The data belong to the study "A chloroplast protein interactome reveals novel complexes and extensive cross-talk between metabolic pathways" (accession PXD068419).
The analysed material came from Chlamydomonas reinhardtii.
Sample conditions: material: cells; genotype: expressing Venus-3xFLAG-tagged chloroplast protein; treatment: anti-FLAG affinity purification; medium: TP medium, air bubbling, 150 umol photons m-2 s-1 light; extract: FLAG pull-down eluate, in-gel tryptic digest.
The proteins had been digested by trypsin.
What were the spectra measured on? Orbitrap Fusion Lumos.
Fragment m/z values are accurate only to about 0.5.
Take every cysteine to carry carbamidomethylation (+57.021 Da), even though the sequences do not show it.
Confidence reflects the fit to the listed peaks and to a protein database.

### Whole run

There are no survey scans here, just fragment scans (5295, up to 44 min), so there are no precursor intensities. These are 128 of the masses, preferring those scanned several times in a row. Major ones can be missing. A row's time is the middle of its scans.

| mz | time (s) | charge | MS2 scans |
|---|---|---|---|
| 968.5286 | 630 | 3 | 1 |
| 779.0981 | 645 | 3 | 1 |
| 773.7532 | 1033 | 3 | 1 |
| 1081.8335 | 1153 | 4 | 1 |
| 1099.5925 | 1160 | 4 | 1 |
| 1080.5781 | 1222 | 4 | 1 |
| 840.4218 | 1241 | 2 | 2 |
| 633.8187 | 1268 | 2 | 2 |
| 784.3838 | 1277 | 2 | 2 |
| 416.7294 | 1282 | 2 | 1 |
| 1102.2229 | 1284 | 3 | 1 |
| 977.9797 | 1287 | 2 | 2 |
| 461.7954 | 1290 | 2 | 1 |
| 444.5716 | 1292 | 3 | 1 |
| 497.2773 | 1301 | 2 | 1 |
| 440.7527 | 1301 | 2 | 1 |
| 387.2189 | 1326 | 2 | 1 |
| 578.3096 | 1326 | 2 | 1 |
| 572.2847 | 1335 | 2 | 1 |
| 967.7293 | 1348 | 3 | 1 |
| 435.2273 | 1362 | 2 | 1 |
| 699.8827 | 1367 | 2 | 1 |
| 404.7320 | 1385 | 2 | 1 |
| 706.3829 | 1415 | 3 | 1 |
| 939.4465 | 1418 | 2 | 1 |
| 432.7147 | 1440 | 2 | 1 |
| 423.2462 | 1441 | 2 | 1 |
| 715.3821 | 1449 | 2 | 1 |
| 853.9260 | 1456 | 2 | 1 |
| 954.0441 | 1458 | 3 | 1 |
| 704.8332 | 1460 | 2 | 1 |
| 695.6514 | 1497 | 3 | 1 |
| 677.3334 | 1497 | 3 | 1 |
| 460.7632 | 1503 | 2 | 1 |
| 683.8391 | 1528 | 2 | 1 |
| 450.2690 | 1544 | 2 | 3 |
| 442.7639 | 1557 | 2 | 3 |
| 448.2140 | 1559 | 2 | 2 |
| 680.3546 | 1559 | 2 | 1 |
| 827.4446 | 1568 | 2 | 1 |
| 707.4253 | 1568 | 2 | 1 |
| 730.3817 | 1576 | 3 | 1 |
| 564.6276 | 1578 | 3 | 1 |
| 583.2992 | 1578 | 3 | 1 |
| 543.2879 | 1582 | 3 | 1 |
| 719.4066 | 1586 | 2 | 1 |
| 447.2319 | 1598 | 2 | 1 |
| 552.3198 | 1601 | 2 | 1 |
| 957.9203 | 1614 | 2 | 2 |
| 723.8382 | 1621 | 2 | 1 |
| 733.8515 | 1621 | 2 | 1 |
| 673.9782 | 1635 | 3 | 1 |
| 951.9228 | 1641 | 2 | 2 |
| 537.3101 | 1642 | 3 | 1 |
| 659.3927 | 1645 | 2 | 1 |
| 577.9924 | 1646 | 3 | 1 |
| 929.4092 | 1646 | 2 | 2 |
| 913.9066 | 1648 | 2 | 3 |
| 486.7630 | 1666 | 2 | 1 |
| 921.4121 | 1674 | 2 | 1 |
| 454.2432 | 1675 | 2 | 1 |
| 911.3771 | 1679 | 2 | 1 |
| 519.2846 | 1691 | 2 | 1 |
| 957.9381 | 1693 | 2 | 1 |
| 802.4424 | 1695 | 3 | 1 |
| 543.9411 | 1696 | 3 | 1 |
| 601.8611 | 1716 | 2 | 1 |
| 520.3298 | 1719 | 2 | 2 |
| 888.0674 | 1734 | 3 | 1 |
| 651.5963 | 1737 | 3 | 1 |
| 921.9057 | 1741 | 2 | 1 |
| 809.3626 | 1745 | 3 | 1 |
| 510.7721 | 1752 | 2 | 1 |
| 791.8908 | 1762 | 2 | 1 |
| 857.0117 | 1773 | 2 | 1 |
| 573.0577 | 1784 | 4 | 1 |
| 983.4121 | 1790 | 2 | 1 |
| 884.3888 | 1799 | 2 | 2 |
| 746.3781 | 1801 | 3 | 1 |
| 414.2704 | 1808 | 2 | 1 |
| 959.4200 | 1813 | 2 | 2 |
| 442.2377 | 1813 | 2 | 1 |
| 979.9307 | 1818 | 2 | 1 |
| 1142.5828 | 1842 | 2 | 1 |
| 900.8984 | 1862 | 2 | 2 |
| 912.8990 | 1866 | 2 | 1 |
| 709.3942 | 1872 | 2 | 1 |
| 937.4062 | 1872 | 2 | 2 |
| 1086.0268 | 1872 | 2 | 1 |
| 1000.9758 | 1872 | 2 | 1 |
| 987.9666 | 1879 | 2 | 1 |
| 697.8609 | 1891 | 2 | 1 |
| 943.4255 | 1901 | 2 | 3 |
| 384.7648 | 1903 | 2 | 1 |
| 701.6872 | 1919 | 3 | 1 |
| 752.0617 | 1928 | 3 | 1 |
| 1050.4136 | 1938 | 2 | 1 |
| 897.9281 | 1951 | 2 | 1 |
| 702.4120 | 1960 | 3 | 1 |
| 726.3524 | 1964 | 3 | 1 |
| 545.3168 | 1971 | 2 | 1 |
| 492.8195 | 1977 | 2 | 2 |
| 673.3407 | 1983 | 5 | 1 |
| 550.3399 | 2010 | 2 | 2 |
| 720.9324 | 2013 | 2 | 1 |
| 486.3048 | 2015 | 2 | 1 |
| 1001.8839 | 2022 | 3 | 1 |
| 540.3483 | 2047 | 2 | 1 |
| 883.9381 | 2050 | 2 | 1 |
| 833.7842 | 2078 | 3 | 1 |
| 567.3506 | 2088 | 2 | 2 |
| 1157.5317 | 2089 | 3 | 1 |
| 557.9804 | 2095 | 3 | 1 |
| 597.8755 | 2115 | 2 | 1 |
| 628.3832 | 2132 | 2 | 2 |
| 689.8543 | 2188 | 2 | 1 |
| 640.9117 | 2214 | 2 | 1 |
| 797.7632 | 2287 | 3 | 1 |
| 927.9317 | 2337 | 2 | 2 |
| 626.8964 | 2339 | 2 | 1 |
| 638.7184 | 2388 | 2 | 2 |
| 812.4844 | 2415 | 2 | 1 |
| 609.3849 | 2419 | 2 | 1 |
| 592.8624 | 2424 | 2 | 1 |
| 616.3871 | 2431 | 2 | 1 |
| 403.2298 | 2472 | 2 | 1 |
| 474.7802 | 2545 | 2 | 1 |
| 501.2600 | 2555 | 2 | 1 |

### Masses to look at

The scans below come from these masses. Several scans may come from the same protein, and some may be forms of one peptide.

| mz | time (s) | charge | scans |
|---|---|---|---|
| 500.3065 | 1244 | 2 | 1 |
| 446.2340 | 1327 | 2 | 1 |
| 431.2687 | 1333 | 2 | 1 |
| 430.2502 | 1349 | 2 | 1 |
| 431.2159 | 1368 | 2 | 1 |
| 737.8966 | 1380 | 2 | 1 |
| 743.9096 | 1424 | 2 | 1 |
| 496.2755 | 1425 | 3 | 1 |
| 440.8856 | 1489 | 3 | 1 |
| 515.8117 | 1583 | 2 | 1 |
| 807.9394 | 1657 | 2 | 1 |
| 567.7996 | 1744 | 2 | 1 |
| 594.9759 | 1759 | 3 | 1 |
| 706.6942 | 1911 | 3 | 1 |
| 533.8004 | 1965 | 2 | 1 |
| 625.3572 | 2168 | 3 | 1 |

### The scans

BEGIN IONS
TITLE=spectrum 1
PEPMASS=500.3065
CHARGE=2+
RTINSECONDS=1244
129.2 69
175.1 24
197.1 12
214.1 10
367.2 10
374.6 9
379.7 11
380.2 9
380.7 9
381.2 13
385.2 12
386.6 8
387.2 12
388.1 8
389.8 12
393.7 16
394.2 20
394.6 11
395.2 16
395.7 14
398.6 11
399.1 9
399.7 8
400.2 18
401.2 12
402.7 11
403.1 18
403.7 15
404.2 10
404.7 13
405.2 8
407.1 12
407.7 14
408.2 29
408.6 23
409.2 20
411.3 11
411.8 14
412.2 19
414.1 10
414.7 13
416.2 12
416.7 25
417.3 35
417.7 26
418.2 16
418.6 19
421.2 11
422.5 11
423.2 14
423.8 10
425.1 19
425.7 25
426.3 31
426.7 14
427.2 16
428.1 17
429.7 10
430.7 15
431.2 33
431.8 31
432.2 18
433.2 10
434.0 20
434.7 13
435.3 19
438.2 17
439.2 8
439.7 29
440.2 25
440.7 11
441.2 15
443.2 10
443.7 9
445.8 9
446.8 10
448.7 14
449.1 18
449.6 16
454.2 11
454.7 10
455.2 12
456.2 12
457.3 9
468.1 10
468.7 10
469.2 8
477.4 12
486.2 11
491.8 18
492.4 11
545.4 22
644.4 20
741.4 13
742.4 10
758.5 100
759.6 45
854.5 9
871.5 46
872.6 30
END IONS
Fragment ions: 175.1 y1; 431.2 y3; 455.2 b4; 545.4 y4; 644.4 y5; 758.5 y6; 759.6 y6 13C; 871.5 y7; 872.6 y7 13C
Best match: KINVNQKR, probability 99%

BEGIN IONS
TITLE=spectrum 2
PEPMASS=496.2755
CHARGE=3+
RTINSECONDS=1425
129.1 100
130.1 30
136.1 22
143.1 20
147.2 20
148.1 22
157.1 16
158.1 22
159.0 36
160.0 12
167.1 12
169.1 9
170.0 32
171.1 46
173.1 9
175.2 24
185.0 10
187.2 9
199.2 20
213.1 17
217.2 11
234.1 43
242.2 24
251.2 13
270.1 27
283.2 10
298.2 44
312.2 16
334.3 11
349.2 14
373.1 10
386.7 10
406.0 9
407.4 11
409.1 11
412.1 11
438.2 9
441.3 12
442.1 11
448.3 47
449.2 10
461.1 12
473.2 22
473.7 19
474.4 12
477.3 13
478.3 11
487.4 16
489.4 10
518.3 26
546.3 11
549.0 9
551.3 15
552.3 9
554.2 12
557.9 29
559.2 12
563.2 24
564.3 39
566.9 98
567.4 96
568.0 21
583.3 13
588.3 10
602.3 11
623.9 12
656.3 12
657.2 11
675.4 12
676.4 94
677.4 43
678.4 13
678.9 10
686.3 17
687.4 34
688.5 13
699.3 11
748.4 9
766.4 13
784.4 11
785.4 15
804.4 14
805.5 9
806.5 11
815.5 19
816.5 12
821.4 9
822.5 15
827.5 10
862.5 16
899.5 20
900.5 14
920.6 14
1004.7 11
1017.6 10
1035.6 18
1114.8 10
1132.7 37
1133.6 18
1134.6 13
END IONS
Fragment ions: 129.1 y1-H2O; 143.1 a2; 147.2 y1; 171.1 b2; 217.2 y2-NH3; 234.1 y2; 242.2 b3; 349.2 y3; 477.3 y4; 518.3 y9++; 546.3 y5-H2O; 564.3 y5; 566.9 y10++; 675.4 y6-NH3; 687.4 y13++; 821.4 y7; 920.6 y8; 1035.6 y9; 1132.7 y10; 1133.6 y10 13C
Best match: IGALPDVEKSKDSK, probability 99%

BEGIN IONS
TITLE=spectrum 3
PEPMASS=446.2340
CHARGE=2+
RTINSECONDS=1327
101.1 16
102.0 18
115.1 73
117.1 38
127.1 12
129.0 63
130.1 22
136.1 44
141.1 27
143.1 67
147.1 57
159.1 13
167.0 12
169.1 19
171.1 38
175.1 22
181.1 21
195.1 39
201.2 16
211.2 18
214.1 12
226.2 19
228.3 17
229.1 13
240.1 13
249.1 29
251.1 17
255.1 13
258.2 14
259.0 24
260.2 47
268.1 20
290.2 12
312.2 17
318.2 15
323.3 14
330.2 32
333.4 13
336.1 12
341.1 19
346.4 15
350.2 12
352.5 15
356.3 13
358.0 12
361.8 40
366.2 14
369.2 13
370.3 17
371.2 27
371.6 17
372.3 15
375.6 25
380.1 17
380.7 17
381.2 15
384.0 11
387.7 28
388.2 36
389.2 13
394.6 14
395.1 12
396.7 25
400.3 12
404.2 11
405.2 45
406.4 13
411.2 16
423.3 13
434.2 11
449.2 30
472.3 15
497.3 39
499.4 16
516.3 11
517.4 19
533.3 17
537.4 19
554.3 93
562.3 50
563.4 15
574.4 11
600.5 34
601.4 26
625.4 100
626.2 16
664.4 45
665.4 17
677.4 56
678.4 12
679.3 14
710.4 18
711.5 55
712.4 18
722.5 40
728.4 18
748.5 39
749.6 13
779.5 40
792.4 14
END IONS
Fragment ions: 129.0 y1-H2O; 147.1 y1; 211.2 b2-NH3; 228.3 b2; 260.2 y2; 370.3 y3-H2O; 388.2 y3; 389.2 y3 13C; 517.4 y4; 664.4 y5; 665.4 y5 13C; 792.4 y6
Best match: VQM(ox)EQLK, probability 90%

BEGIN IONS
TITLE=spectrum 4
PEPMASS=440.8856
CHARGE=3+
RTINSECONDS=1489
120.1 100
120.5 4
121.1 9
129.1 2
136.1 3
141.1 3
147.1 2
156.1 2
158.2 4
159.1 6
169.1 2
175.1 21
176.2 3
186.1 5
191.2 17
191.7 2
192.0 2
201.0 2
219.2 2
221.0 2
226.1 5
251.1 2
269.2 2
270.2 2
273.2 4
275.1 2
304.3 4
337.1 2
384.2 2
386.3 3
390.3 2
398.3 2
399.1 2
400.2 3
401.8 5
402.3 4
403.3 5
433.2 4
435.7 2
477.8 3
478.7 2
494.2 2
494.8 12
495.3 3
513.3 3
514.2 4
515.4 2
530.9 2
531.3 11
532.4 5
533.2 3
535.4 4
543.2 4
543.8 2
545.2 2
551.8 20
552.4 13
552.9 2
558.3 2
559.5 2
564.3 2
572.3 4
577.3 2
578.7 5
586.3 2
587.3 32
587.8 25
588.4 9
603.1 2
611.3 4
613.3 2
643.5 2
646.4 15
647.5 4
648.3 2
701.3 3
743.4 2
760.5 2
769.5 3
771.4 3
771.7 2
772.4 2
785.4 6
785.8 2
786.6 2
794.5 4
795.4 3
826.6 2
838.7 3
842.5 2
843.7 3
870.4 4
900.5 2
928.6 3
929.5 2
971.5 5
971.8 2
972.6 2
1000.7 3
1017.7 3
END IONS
Fragment ions: 120.1 imm(F); 159.1 imm(W); 175.1 y1; 191.2 a2; 219.2 b2; 304.3 y2; 401.8 y6++; 403.3 y3; 494.8 y7++; 513.3 y4-H2O; 531.3 y4; 532.4 y4 13C; 551.8 y8++; 587.3 y9++; 646.4 y5; 647.5 y5 13C; 1017.7 b8
Best match: FANWRDQVER, probability 99%

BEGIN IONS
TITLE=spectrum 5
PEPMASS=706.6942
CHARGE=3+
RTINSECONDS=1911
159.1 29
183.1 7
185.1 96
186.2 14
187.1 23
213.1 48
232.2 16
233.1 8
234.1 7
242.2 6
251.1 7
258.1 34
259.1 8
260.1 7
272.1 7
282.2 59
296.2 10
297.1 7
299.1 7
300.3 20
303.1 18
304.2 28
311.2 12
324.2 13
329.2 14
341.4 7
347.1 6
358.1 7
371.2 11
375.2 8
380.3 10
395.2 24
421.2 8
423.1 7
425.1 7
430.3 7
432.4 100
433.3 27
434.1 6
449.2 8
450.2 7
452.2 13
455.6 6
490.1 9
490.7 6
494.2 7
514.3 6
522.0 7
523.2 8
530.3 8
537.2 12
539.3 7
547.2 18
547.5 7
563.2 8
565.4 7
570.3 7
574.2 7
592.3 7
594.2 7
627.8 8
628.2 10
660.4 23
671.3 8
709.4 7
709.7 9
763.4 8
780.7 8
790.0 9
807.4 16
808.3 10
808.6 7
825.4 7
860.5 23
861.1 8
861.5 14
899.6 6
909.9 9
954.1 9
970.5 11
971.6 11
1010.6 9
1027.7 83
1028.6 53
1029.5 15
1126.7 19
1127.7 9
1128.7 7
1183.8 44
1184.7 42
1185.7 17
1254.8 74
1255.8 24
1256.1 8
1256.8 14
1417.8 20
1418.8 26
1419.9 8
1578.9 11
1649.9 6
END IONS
Fragment ions: 185.1 a2; 213.1 b2; 282.2 b3-H2O; 300.3 b3; 304.2 y2; 432.4 y3; 433.3 y3 13C; 514.3 y8++; 530.3 y4-NH3; 547.2 y4; 574.2 y15+++; 592.3 y10++; 628.2 y11++; 660.4 y5; 709.7 y12++; 807.4 y6; 808.3 y6 13C; 860.5 y15++; 909.9 y16++; 970.5 y7; 1027.7 y8; 1028.6 y8 13C; 1126.7 y9; 1127.7 y9 13C; 1183.8 y10; 1254.8 y11; 1255.8 y11 13C; 1417.8 y12
Best match: VLSVAACYAGVGYFLDKRE, probability 99%

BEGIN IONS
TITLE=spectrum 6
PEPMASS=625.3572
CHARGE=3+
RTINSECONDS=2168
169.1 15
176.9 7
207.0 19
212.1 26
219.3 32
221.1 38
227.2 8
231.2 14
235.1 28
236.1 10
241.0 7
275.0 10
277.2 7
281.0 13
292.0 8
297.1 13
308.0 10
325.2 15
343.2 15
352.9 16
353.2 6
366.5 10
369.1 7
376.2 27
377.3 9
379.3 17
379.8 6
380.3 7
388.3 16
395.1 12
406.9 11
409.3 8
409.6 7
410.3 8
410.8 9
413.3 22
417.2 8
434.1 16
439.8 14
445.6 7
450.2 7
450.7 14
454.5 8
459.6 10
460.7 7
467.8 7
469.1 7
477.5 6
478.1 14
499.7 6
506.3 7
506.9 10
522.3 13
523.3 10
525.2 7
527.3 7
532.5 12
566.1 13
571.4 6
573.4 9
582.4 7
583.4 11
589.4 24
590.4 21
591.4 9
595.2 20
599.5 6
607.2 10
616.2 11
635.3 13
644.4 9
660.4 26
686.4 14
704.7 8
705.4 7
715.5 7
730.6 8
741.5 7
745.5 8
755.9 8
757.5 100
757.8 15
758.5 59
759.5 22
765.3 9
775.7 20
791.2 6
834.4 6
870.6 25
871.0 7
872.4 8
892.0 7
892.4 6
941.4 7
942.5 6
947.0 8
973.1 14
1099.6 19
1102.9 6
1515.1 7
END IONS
Fragment ions: 235.1 b2; 352.9 b7++; 377.3 y3; 571.4 y5-H2O; 573.4 b6-H2O; 589.4 y5; 660.4 y6; 686.4 b7-H2O; 757.5 y7; 870.6 y8; 1099.6 y11
Best match: YAVVSALAASALPALVMAR, probability 99%

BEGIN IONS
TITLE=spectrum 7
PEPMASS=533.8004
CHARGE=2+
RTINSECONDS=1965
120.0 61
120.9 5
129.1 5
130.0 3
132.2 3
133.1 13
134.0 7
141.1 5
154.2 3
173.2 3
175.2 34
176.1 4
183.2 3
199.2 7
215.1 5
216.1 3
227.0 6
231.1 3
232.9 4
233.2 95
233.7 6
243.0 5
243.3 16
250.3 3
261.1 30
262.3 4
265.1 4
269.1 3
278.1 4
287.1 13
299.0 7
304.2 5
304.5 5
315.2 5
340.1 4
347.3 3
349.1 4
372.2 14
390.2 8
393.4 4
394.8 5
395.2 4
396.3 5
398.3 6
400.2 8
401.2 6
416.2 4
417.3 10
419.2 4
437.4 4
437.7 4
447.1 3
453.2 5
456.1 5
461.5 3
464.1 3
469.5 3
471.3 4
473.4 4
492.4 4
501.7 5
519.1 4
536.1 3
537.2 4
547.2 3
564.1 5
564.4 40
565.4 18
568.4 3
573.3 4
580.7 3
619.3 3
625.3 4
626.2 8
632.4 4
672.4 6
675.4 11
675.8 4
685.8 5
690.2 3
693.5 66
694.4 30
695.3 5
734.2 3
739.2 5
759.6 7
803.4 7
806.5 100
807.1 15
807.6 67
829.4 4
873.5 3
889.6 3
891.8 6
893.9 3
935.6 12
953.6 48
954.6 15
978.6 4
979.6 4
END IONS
Fragment ions: 120.0 imm(F); 175.2 y1; 233.2 a2; 243.3 b2-H2O; 261.1 b2; 304.2 y2; 417.3 y3; 564.4 y4; 565.4 y4 13C; 632.4 b5-H2O; 675.4 y5-H2O; 693.5 y5; 694.4 y5 13C; 806.5 y6; 935.6 y7-H2O; 953.6 y7; 954.6 y7 13C
Best match: IFIEFLER, probability 99%

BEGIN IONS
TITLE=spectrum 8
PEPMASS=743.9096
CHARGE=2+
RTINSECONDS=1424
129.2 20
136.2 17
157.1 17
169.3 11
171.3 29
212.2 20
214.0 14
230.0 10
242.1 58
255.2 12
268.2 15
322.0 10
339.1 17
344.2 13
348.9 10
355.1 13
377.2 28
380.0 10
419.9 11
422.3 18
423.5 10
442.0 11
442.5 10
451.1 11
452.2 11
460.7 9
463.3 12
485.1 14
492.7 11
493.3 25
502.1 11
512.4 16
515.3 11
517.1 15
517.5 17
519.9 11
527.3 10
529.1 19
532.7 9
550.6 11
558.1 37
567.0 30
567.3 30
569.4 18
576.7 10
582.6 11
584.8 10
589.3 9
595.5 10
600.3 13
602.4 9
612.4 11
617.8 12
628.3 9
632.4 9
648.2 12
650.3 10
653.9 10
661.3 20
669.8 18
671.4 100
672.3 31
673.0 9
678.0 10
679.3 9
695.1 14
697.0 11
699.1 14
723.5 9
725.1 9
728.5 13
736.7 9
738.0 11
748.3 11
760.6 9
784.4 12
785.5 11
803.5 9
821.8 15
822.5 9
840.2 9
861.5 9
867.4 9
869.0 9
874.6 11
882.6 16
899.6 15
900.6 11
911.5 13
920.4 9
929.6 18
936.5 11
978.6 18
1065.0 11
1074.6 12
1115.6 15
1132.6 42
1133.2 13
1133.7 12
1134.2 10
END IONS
The same neutral mass as scan 2, in a different charge state and at about the same time. Shared peaks include scan 2's b2, b3, y8, y10 and y10++.
Fragment ions: 171.3 b2; 242.1 b3; 567.0 y10++; 567.3 b6; 920.4 y8; 1132.6 y10
Best match: IGALPDVEKSKDSK, probability 98%

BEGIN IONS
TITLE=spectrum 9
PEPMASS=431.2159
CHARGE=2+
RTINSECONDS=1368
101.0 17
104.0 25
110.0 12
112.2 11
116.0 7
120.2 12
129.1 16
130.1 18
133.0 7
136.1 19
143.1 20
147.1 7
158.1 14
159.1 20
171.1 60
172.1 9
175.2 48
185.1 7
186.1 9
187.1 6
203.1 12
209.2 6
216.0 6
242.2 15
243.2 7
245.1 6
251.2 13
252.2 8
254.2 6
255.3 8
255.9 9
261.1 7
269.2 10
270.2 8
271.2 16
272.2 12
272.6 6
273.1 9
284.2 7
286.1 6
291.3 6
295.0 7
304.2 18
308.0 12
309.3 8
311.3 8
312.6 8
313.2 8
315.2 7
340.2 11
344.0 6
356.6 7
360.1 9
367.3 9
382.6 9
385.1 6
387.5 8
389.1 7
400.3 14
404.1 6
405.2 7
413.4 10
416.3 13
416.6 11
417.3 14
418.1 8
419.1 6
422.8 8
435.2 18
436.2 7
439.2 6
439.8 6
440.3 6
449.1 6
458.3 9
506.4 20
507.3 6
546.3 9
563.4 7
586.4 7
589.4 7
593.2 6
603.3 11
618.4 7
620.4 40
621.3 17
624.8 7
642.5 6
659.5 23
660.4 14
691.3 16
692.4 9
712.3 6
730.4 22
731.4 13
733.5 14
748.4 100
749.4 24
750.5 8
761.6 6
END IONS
Fragment ions: 104.0 imm(M); 143.1 a2; 171.1 b2; 175.2 y1; 242.2 b3; 304.2 y2; 417.3 y3-H2O; 435.2 y3; 436.2 y3 13C; 506.4 y4; 507.3 y4 13C; 603.3 y5-NH3; 620.4 y5; 621.3 y5 13C; 691.3 y6; 692.4 y6 13C; 730.4 y7-H2O; 748.4 y7; 749.4 y7 13C
Best match: LGANAMER, probability 99%

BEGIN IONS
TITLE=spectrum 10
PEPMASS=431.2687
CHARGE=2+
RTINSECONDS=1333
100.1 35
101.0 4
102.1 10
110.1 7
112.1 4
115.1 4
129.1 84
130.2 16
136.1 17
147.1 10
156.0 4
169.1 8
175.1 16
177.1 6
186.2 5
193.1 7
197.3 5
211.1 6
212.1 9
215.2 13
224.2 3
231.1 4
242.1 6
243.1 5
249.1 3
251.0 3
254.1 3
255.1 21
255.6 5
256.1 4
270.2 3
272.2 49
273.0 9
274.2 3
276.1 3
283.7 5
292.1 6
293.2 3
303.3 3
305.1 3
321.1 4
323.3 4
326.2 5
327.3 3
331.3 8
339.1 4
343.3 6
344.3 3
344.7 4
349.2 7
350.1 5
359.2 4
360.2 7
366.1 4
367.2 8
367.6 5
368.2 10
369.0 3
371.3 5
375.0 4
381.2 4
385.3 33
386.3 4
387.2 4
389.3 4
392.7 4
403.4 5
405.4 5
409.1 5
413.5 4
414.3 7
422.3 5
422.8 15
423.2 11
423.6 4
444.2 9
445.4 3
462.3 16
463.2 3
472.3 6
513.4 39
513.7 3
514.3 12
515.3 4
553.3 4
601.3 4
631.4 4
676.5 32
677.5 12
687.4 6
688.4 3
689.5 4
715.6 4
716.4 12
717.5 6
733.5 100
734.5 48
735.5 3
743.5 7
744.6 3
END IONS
Fragment ions: 136.1 imm(Y); 169.1 b2-NH3; 175.1 y1; 186.2 b2; 255.1 y2-NH3; 272.2 y2; 331.3 b3-H2O; 349.2 b3; 368.2 y3-NH3; 369.0 y3-NH3 13C; 385.3 y3; 386.3 y3 13C; 513.4 y4; 676.5 y5; 677.5 y5 13C; 687.4 b6; 716.4 y6-NH3; 717.5 y6-NH3 13C; 733.5 y6; 734.5 y6 13C
Best match: KGYKLPR, probability 99%

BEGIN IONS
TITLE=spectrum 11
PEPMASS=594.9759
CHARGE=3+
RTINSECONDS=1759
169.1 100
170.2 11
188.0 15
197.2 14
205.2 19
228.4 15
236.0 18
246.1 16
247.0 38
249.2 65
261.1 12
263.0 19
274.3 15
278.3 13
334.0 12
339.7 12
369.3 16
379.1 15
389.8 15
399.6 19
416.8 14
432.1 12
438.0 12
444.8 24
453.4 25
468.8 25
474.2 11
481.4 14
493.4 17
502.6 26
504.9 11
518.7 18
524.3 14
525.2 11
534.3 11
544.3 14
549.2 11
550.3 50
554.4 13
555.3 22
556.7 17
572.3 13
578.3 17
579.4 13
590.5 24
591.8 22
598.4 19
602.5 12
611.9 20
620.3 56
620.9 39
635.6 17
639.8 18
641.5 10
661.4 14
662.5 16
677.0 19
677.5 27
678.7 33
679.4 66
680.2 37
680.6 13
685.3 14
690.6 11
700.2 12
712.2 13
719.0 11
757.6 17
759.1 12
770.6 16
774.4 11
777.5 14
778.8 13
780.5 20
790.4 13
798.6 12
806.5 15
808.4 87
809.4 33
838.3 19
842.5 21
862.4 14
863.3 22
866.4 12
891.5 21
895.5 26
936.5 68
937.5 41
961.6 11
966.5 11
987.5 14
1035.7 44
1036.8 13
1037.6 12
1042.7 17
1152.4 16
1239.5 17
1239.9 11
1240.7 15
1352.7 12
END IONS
Fragment ions: 169.1 b2; 468.8 y8++; 493.4 y4; 544.3 b5; 550.3 y5; 591.8 y10++; 620.3 y11++; 661.4 y6-H2O; 677.0 y12++; 679.4 y6; 680.2 y6 13C; 790.4 y7-H2O; 808.4 y7; 809.4 y7 13C; 936.5 y8; 937.5 y8 13C; 1035.7 y9; 1036.8 y9 13C; 1352.7 y12
Best match: APVYIGFVKEEGFGNR, probability 99%

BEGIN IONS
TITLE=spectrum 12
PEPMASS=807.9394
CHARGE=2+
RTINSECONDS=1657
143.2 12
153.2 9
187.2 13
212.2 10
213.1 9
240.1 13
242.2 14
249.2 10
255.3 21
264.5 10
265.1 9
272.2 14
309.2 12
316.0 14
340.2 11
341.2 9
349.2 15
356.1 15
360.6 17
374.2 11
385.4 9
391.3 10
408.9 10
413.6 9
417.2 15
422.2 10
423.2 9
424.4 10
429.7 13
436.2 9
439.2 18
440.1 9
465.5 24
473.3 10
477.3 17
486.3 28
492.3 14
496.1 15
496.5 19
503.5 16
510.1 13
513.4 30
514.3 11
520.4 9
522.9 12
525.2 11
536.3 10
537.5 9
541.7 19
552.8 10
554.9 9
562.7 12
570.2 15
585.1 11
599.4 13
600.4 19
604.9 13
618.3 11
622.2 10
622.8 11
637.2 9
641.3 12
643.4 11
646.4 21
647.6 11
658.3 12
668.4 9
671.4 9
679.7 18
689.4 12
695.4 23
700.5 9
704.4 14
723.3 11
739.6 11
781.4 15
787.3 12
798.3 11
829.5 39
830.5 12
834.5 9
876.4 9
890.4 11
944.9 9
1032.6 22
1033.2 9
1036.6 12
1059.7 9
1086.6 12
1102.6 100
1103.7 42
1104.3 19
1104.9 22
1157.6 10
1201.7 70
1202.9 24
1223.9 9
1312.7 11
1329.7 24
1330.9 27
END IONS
Fragment ions: 272.2 y2; 486.3 y4; 513.4 b5; 514.3 b5 13C; 599.4 y5; 671.4 b7; 700.5 y6; 829.5 y7; 830.5 y7 13C; 1102.6 y10; 1103.7 y10 13C; 1201.7 y11; 1202.9 y11 13C; 1312.7 y12-NH3; 1329.7 y12
Best match: DGIKVASDETLLTPR, probability 99%

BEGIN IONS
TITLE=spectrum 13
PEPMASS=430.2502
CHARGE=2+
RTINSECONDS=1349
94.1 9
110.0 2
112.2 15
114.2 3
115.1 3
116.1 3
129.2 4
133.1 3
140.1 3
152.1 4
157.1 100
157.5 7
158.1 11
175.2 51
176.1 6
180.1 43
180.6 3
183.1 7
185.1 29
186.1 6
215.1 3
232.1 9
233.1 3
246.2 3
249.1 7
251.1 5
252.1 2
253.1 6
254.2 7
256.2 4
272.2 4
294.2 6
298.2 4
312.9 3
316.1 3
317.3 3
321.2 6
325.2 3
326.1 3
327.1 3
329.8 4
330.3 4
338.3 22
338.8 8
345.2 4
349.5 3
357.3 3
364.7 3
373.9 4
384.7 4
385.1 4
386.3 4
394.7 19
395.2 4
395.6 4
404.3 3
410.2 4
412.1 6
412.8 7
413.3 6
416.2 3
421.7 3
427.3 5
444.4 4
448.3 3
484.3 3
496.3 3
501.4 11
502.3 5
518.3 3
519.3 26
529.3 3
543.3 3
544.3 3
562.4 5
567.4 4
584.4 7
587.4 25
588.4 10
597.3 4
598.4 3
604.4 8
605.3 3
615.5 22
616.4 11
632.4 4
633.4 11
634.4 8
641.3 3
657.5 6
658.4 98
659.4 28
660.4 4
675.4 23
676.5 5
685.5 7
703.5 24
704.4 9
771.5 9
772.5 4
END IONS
Fragment ions: 157.1 a2; 175.2 y1; 185.1 b2; 246.2 y2; 256.2 b3; 338.3 y6++; 448.3 y4; 543.3 b5; 587.4 y5-NH3; 588.4 y5-NH3 13C; 604.4 y5; 605.3 y5 13C; 658.4 y6-NH3; 659.4 y6-NH3 13C; 675.4 y6; 676.5 y6 13C; 685.5 b7
Best match: LAARMAAR, probability 90%

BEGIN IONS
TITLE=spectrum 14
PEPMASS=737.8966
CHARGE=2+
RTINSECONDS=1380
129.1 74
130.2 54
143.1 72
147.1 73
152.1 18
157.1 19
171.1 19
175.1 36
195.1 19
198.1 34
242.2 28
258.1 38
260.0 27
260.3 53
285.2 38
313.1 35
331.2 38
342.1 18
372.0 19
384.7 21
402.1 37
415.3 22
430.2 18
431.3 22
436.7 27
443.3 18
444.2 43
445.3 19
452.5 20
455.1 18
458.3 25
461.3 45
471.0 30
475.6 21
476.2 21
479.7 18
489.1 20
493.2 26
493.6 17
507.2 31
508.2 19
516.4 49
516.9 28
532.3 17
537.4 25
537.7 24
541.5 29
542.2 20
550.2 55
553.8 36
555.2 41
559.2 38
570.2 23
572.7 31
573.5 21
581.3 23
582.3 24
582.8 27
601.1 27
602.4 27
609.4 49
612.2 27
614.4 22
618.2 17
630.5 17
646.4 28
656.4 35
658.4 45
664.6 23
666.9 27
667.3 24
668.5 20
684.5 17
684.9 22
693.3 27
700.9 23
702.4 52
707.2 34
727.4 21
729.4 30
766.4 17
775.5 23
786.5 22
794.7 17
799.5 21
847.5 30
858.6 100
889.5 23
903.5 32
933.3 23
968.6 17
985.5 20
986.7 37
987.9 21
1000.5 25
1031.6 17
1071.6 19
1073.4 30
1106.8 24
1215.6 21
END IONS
Fragment ions: 129.1 y1-H2O; 143.1 b2; 147.1 y1; 242.2 y2-H2O; 258.1 b3; 260.3 y2; 313.1 y3-H2O; 331.2 y3; 402.1 b5; 444.2 y4; 489.1 b6; 516.4 b11++; 537.4 y10++; 609.4 y12++; 666.9 y13++; 702.4 y14++; 775.5 b9; 858.6 y8; 903.5 b10; 968.6 y9-H2O; 986.7 y9; 1031.6 b11; 1073.4 y10; 1215.6 b13
Best match: AADGSSKGTQQLALK, probability 99%

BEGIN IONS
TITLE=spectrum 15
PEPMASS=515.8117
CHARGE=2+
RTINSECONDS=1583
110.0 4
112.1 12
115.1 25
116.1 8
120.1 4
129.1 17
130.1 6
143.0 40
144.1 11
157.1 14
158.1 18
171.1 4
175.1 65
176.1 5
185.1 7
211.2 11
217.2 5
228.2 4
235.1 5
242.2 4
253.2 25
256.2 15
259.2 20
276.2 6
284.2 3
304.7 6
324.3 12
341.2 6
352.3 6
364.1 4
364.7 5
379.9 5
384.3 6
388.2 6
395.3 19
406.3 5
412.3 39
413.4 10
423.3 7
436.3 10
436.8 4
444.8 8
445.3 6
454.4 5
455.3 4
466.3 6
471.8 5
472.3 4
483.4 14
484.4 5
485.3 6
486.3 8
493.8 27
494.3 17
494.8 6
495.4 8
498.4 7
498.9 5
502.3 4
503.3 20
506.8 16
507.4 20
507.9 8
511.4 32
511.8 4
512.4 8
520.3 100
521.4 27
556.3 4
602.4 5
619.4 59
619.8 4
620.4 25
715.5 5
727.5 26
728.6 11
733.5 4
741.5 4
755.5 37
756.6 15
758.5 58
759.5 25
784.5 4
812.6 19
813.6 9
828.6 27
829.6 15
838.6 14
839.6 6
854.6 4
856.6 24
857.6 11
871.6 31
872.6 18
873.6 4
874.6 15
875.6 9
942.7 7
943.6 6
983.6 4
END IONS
Fragment ions: 115.1 a2; 120.1 imm(F); 143.0 b2; 157.1 y1-H2O; 175.1 y1; 228.2 a3; 256.2 b3; 259.2 y2-NH3; 276.2 y2; 384.3 a4; 395.3 b4-NH3; 406.3 y3-NH3; 412.3 b4; 413.4 b4 13C; 423.3 y3; 444.8 y7++; 483.4 a5; 494.3 b5-NH3; 502.3 y4-H2O; 503.3 y4-NH3; 506.8 parent-H2O++; 511.4 b5; 520.3 y4; 521.4 y4 13C; 602.4 y5-NH3; 619.4 y5; 727.5 a7; 755.5 b7; 756.6 b7 13C; 758.5 y6-NH3; 759.5 y6-NH3 13C; 838.6 b8-H2O; 856.6 b8; 857.6 b8 13C; 942.7 y8-NH3
Best match: AAIRVPFTR, probability 99%

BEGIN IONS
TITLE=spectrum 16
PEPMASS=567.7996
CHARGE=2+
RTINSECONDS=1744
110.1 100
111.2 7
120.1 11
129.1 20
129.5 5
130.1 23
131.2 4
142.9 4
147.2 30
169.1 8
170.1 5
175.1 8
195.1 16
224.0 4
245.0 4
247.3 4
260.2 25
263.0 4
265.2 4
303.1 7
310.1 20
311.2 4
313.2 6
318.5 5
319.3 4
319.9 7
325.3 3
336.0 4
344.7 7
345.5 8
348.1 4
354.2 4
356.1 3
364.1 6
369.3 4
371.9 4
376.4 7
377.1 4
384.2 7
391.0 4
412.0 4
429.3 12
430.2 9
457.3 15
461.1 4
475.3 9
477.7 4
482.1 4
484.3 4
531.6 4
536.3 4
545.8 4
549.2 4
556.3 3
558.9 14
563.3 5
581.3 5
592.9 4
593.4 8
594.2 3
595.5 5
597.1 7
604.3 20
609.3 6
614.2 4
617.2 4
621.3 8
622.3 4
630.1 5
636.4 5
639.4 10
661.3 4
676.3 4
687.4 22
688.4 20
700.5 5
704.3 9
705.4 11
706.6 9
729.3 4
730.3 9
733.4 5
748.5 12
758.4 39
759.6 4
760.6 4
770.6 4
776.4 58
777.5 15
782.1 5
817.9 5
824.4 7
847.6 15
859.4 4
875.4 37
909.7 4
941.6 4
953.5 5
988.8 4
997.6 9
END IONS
Fragment ions: 120.1 imm(F); 129.1 y1-H2O; 130.1 y1-NH3; 147.2 y1; 195.1 b2; 260.2 y2; 310.1 b3; 429.3 a4 or b8-H2O++; 457.3 b4; 558.9 parent-H2O++; 604.3 b5; 687.4 b6-H2O; 705.4 b6; 758.4 b7-H2O; 759.6 b7-H2O 13C; 776.4 b7; 777.5 b7 13C; 875.4 b8; 997.6 y9
Best match: HGDFFTAVLK, probability 99%

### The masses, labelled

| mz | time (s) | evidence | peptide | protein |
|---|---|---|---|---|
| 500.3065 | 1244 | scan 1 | KINVNQKR | Large ribosomal subunit protein uL4 C-terminal domain-containing protein (A8J0I0) |
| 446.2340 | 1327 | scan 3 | VQM(ox)EQLK | beta-CA2 |
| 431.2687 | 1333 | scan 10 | KGYKLPR | Large ribosomal subunit protein uL4 C-terminal domain-containing protein (A8J0I0) |
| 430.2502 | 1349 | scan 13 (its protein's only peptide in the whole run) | LAARMAAR | Conserved oligomeric Golgi complex subunit 2 (A0A2K3D5D6) (rests on one peptide) |
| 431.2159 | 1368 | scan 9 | LGANAMER | Large ribosomal subunit protein uL4c (Q84U22) |
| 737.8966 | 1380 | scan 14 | AADGSSKGTQQLALK | Large ribosomal subunit protein uL4c (Q84U22) |
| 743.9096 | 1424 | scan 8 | IGALPDVEKSKDSK | Large ribosomal subunit protein uL4 C-terminal domain-containing protein (A8J0I0) |
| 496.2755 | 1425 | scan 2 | IGALPDVEKSKDSK | Large ribosomal subunit protein uL4 C-terminal domain-containing protein (A8J0I0) |
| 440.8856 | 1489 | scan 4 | FANWRDQVER | Rap38 |
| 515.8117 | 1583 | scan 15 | AAIRVPFTR | Uncharacterized protein (A8HSV0) |
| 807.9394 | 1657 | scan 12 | DGIKVASDETLLTPR | CTH1 |
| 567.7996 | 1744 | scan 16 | HGDFFTAVLK | CTH1 |
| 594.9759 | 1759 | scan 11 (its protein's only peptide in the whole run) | APVYIGFVKEEGFGNR | Uncharacterized protein (A8IFN3) (rests on one peptide) |
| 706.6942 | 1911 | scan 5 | VLSVAACYAGVGYFLDKRE | Uncharacterized protein (A8HSV0) |
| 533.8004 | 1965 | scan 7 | IFIEFLER | CTH1 (or a close relative) |
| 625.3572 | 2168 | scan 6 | YAVVSALAASALPALVMAR | Large ribosomal subunit protein uL4 C-terminal domain-containing protein (A8J0I0) |

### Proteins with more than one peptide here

- Scans 1, 2, 6, 8 and 10: 4 peptides of Large ribosomal subunit protein uL4 C-terminal domain-containing protein (CHLRE_09g397697v5, A8J0I0). These scans cover residues 114-140, 174-187 and 275-281 of its 410 residues.
- Scans 5 and 15: 2 peptides of Uncharacterized protein (CHLRE_13g573400v5, A8HSV0). These scans cover residues 153-161 and 224-242 of its 242 residues.
- Scans 7, 12 and 16: 3 peptides of Magnesium-protoporphyrin IX monomethyl ester [oxidative] cyclase 2, chloroplastic (CTH1, Q9AR22). These scans cover residues 53-67, 129-136 and 257-266 of its 407 residues. 1 of the peptides could also come from a close relative.
- Scans 9 and 14: 2 peptides of Large ribosomal subunit protein uL4c (CHLRE_11g479500v5, Q84U22). These scans cover residues 35-49 and 172-179 of its 243 residues.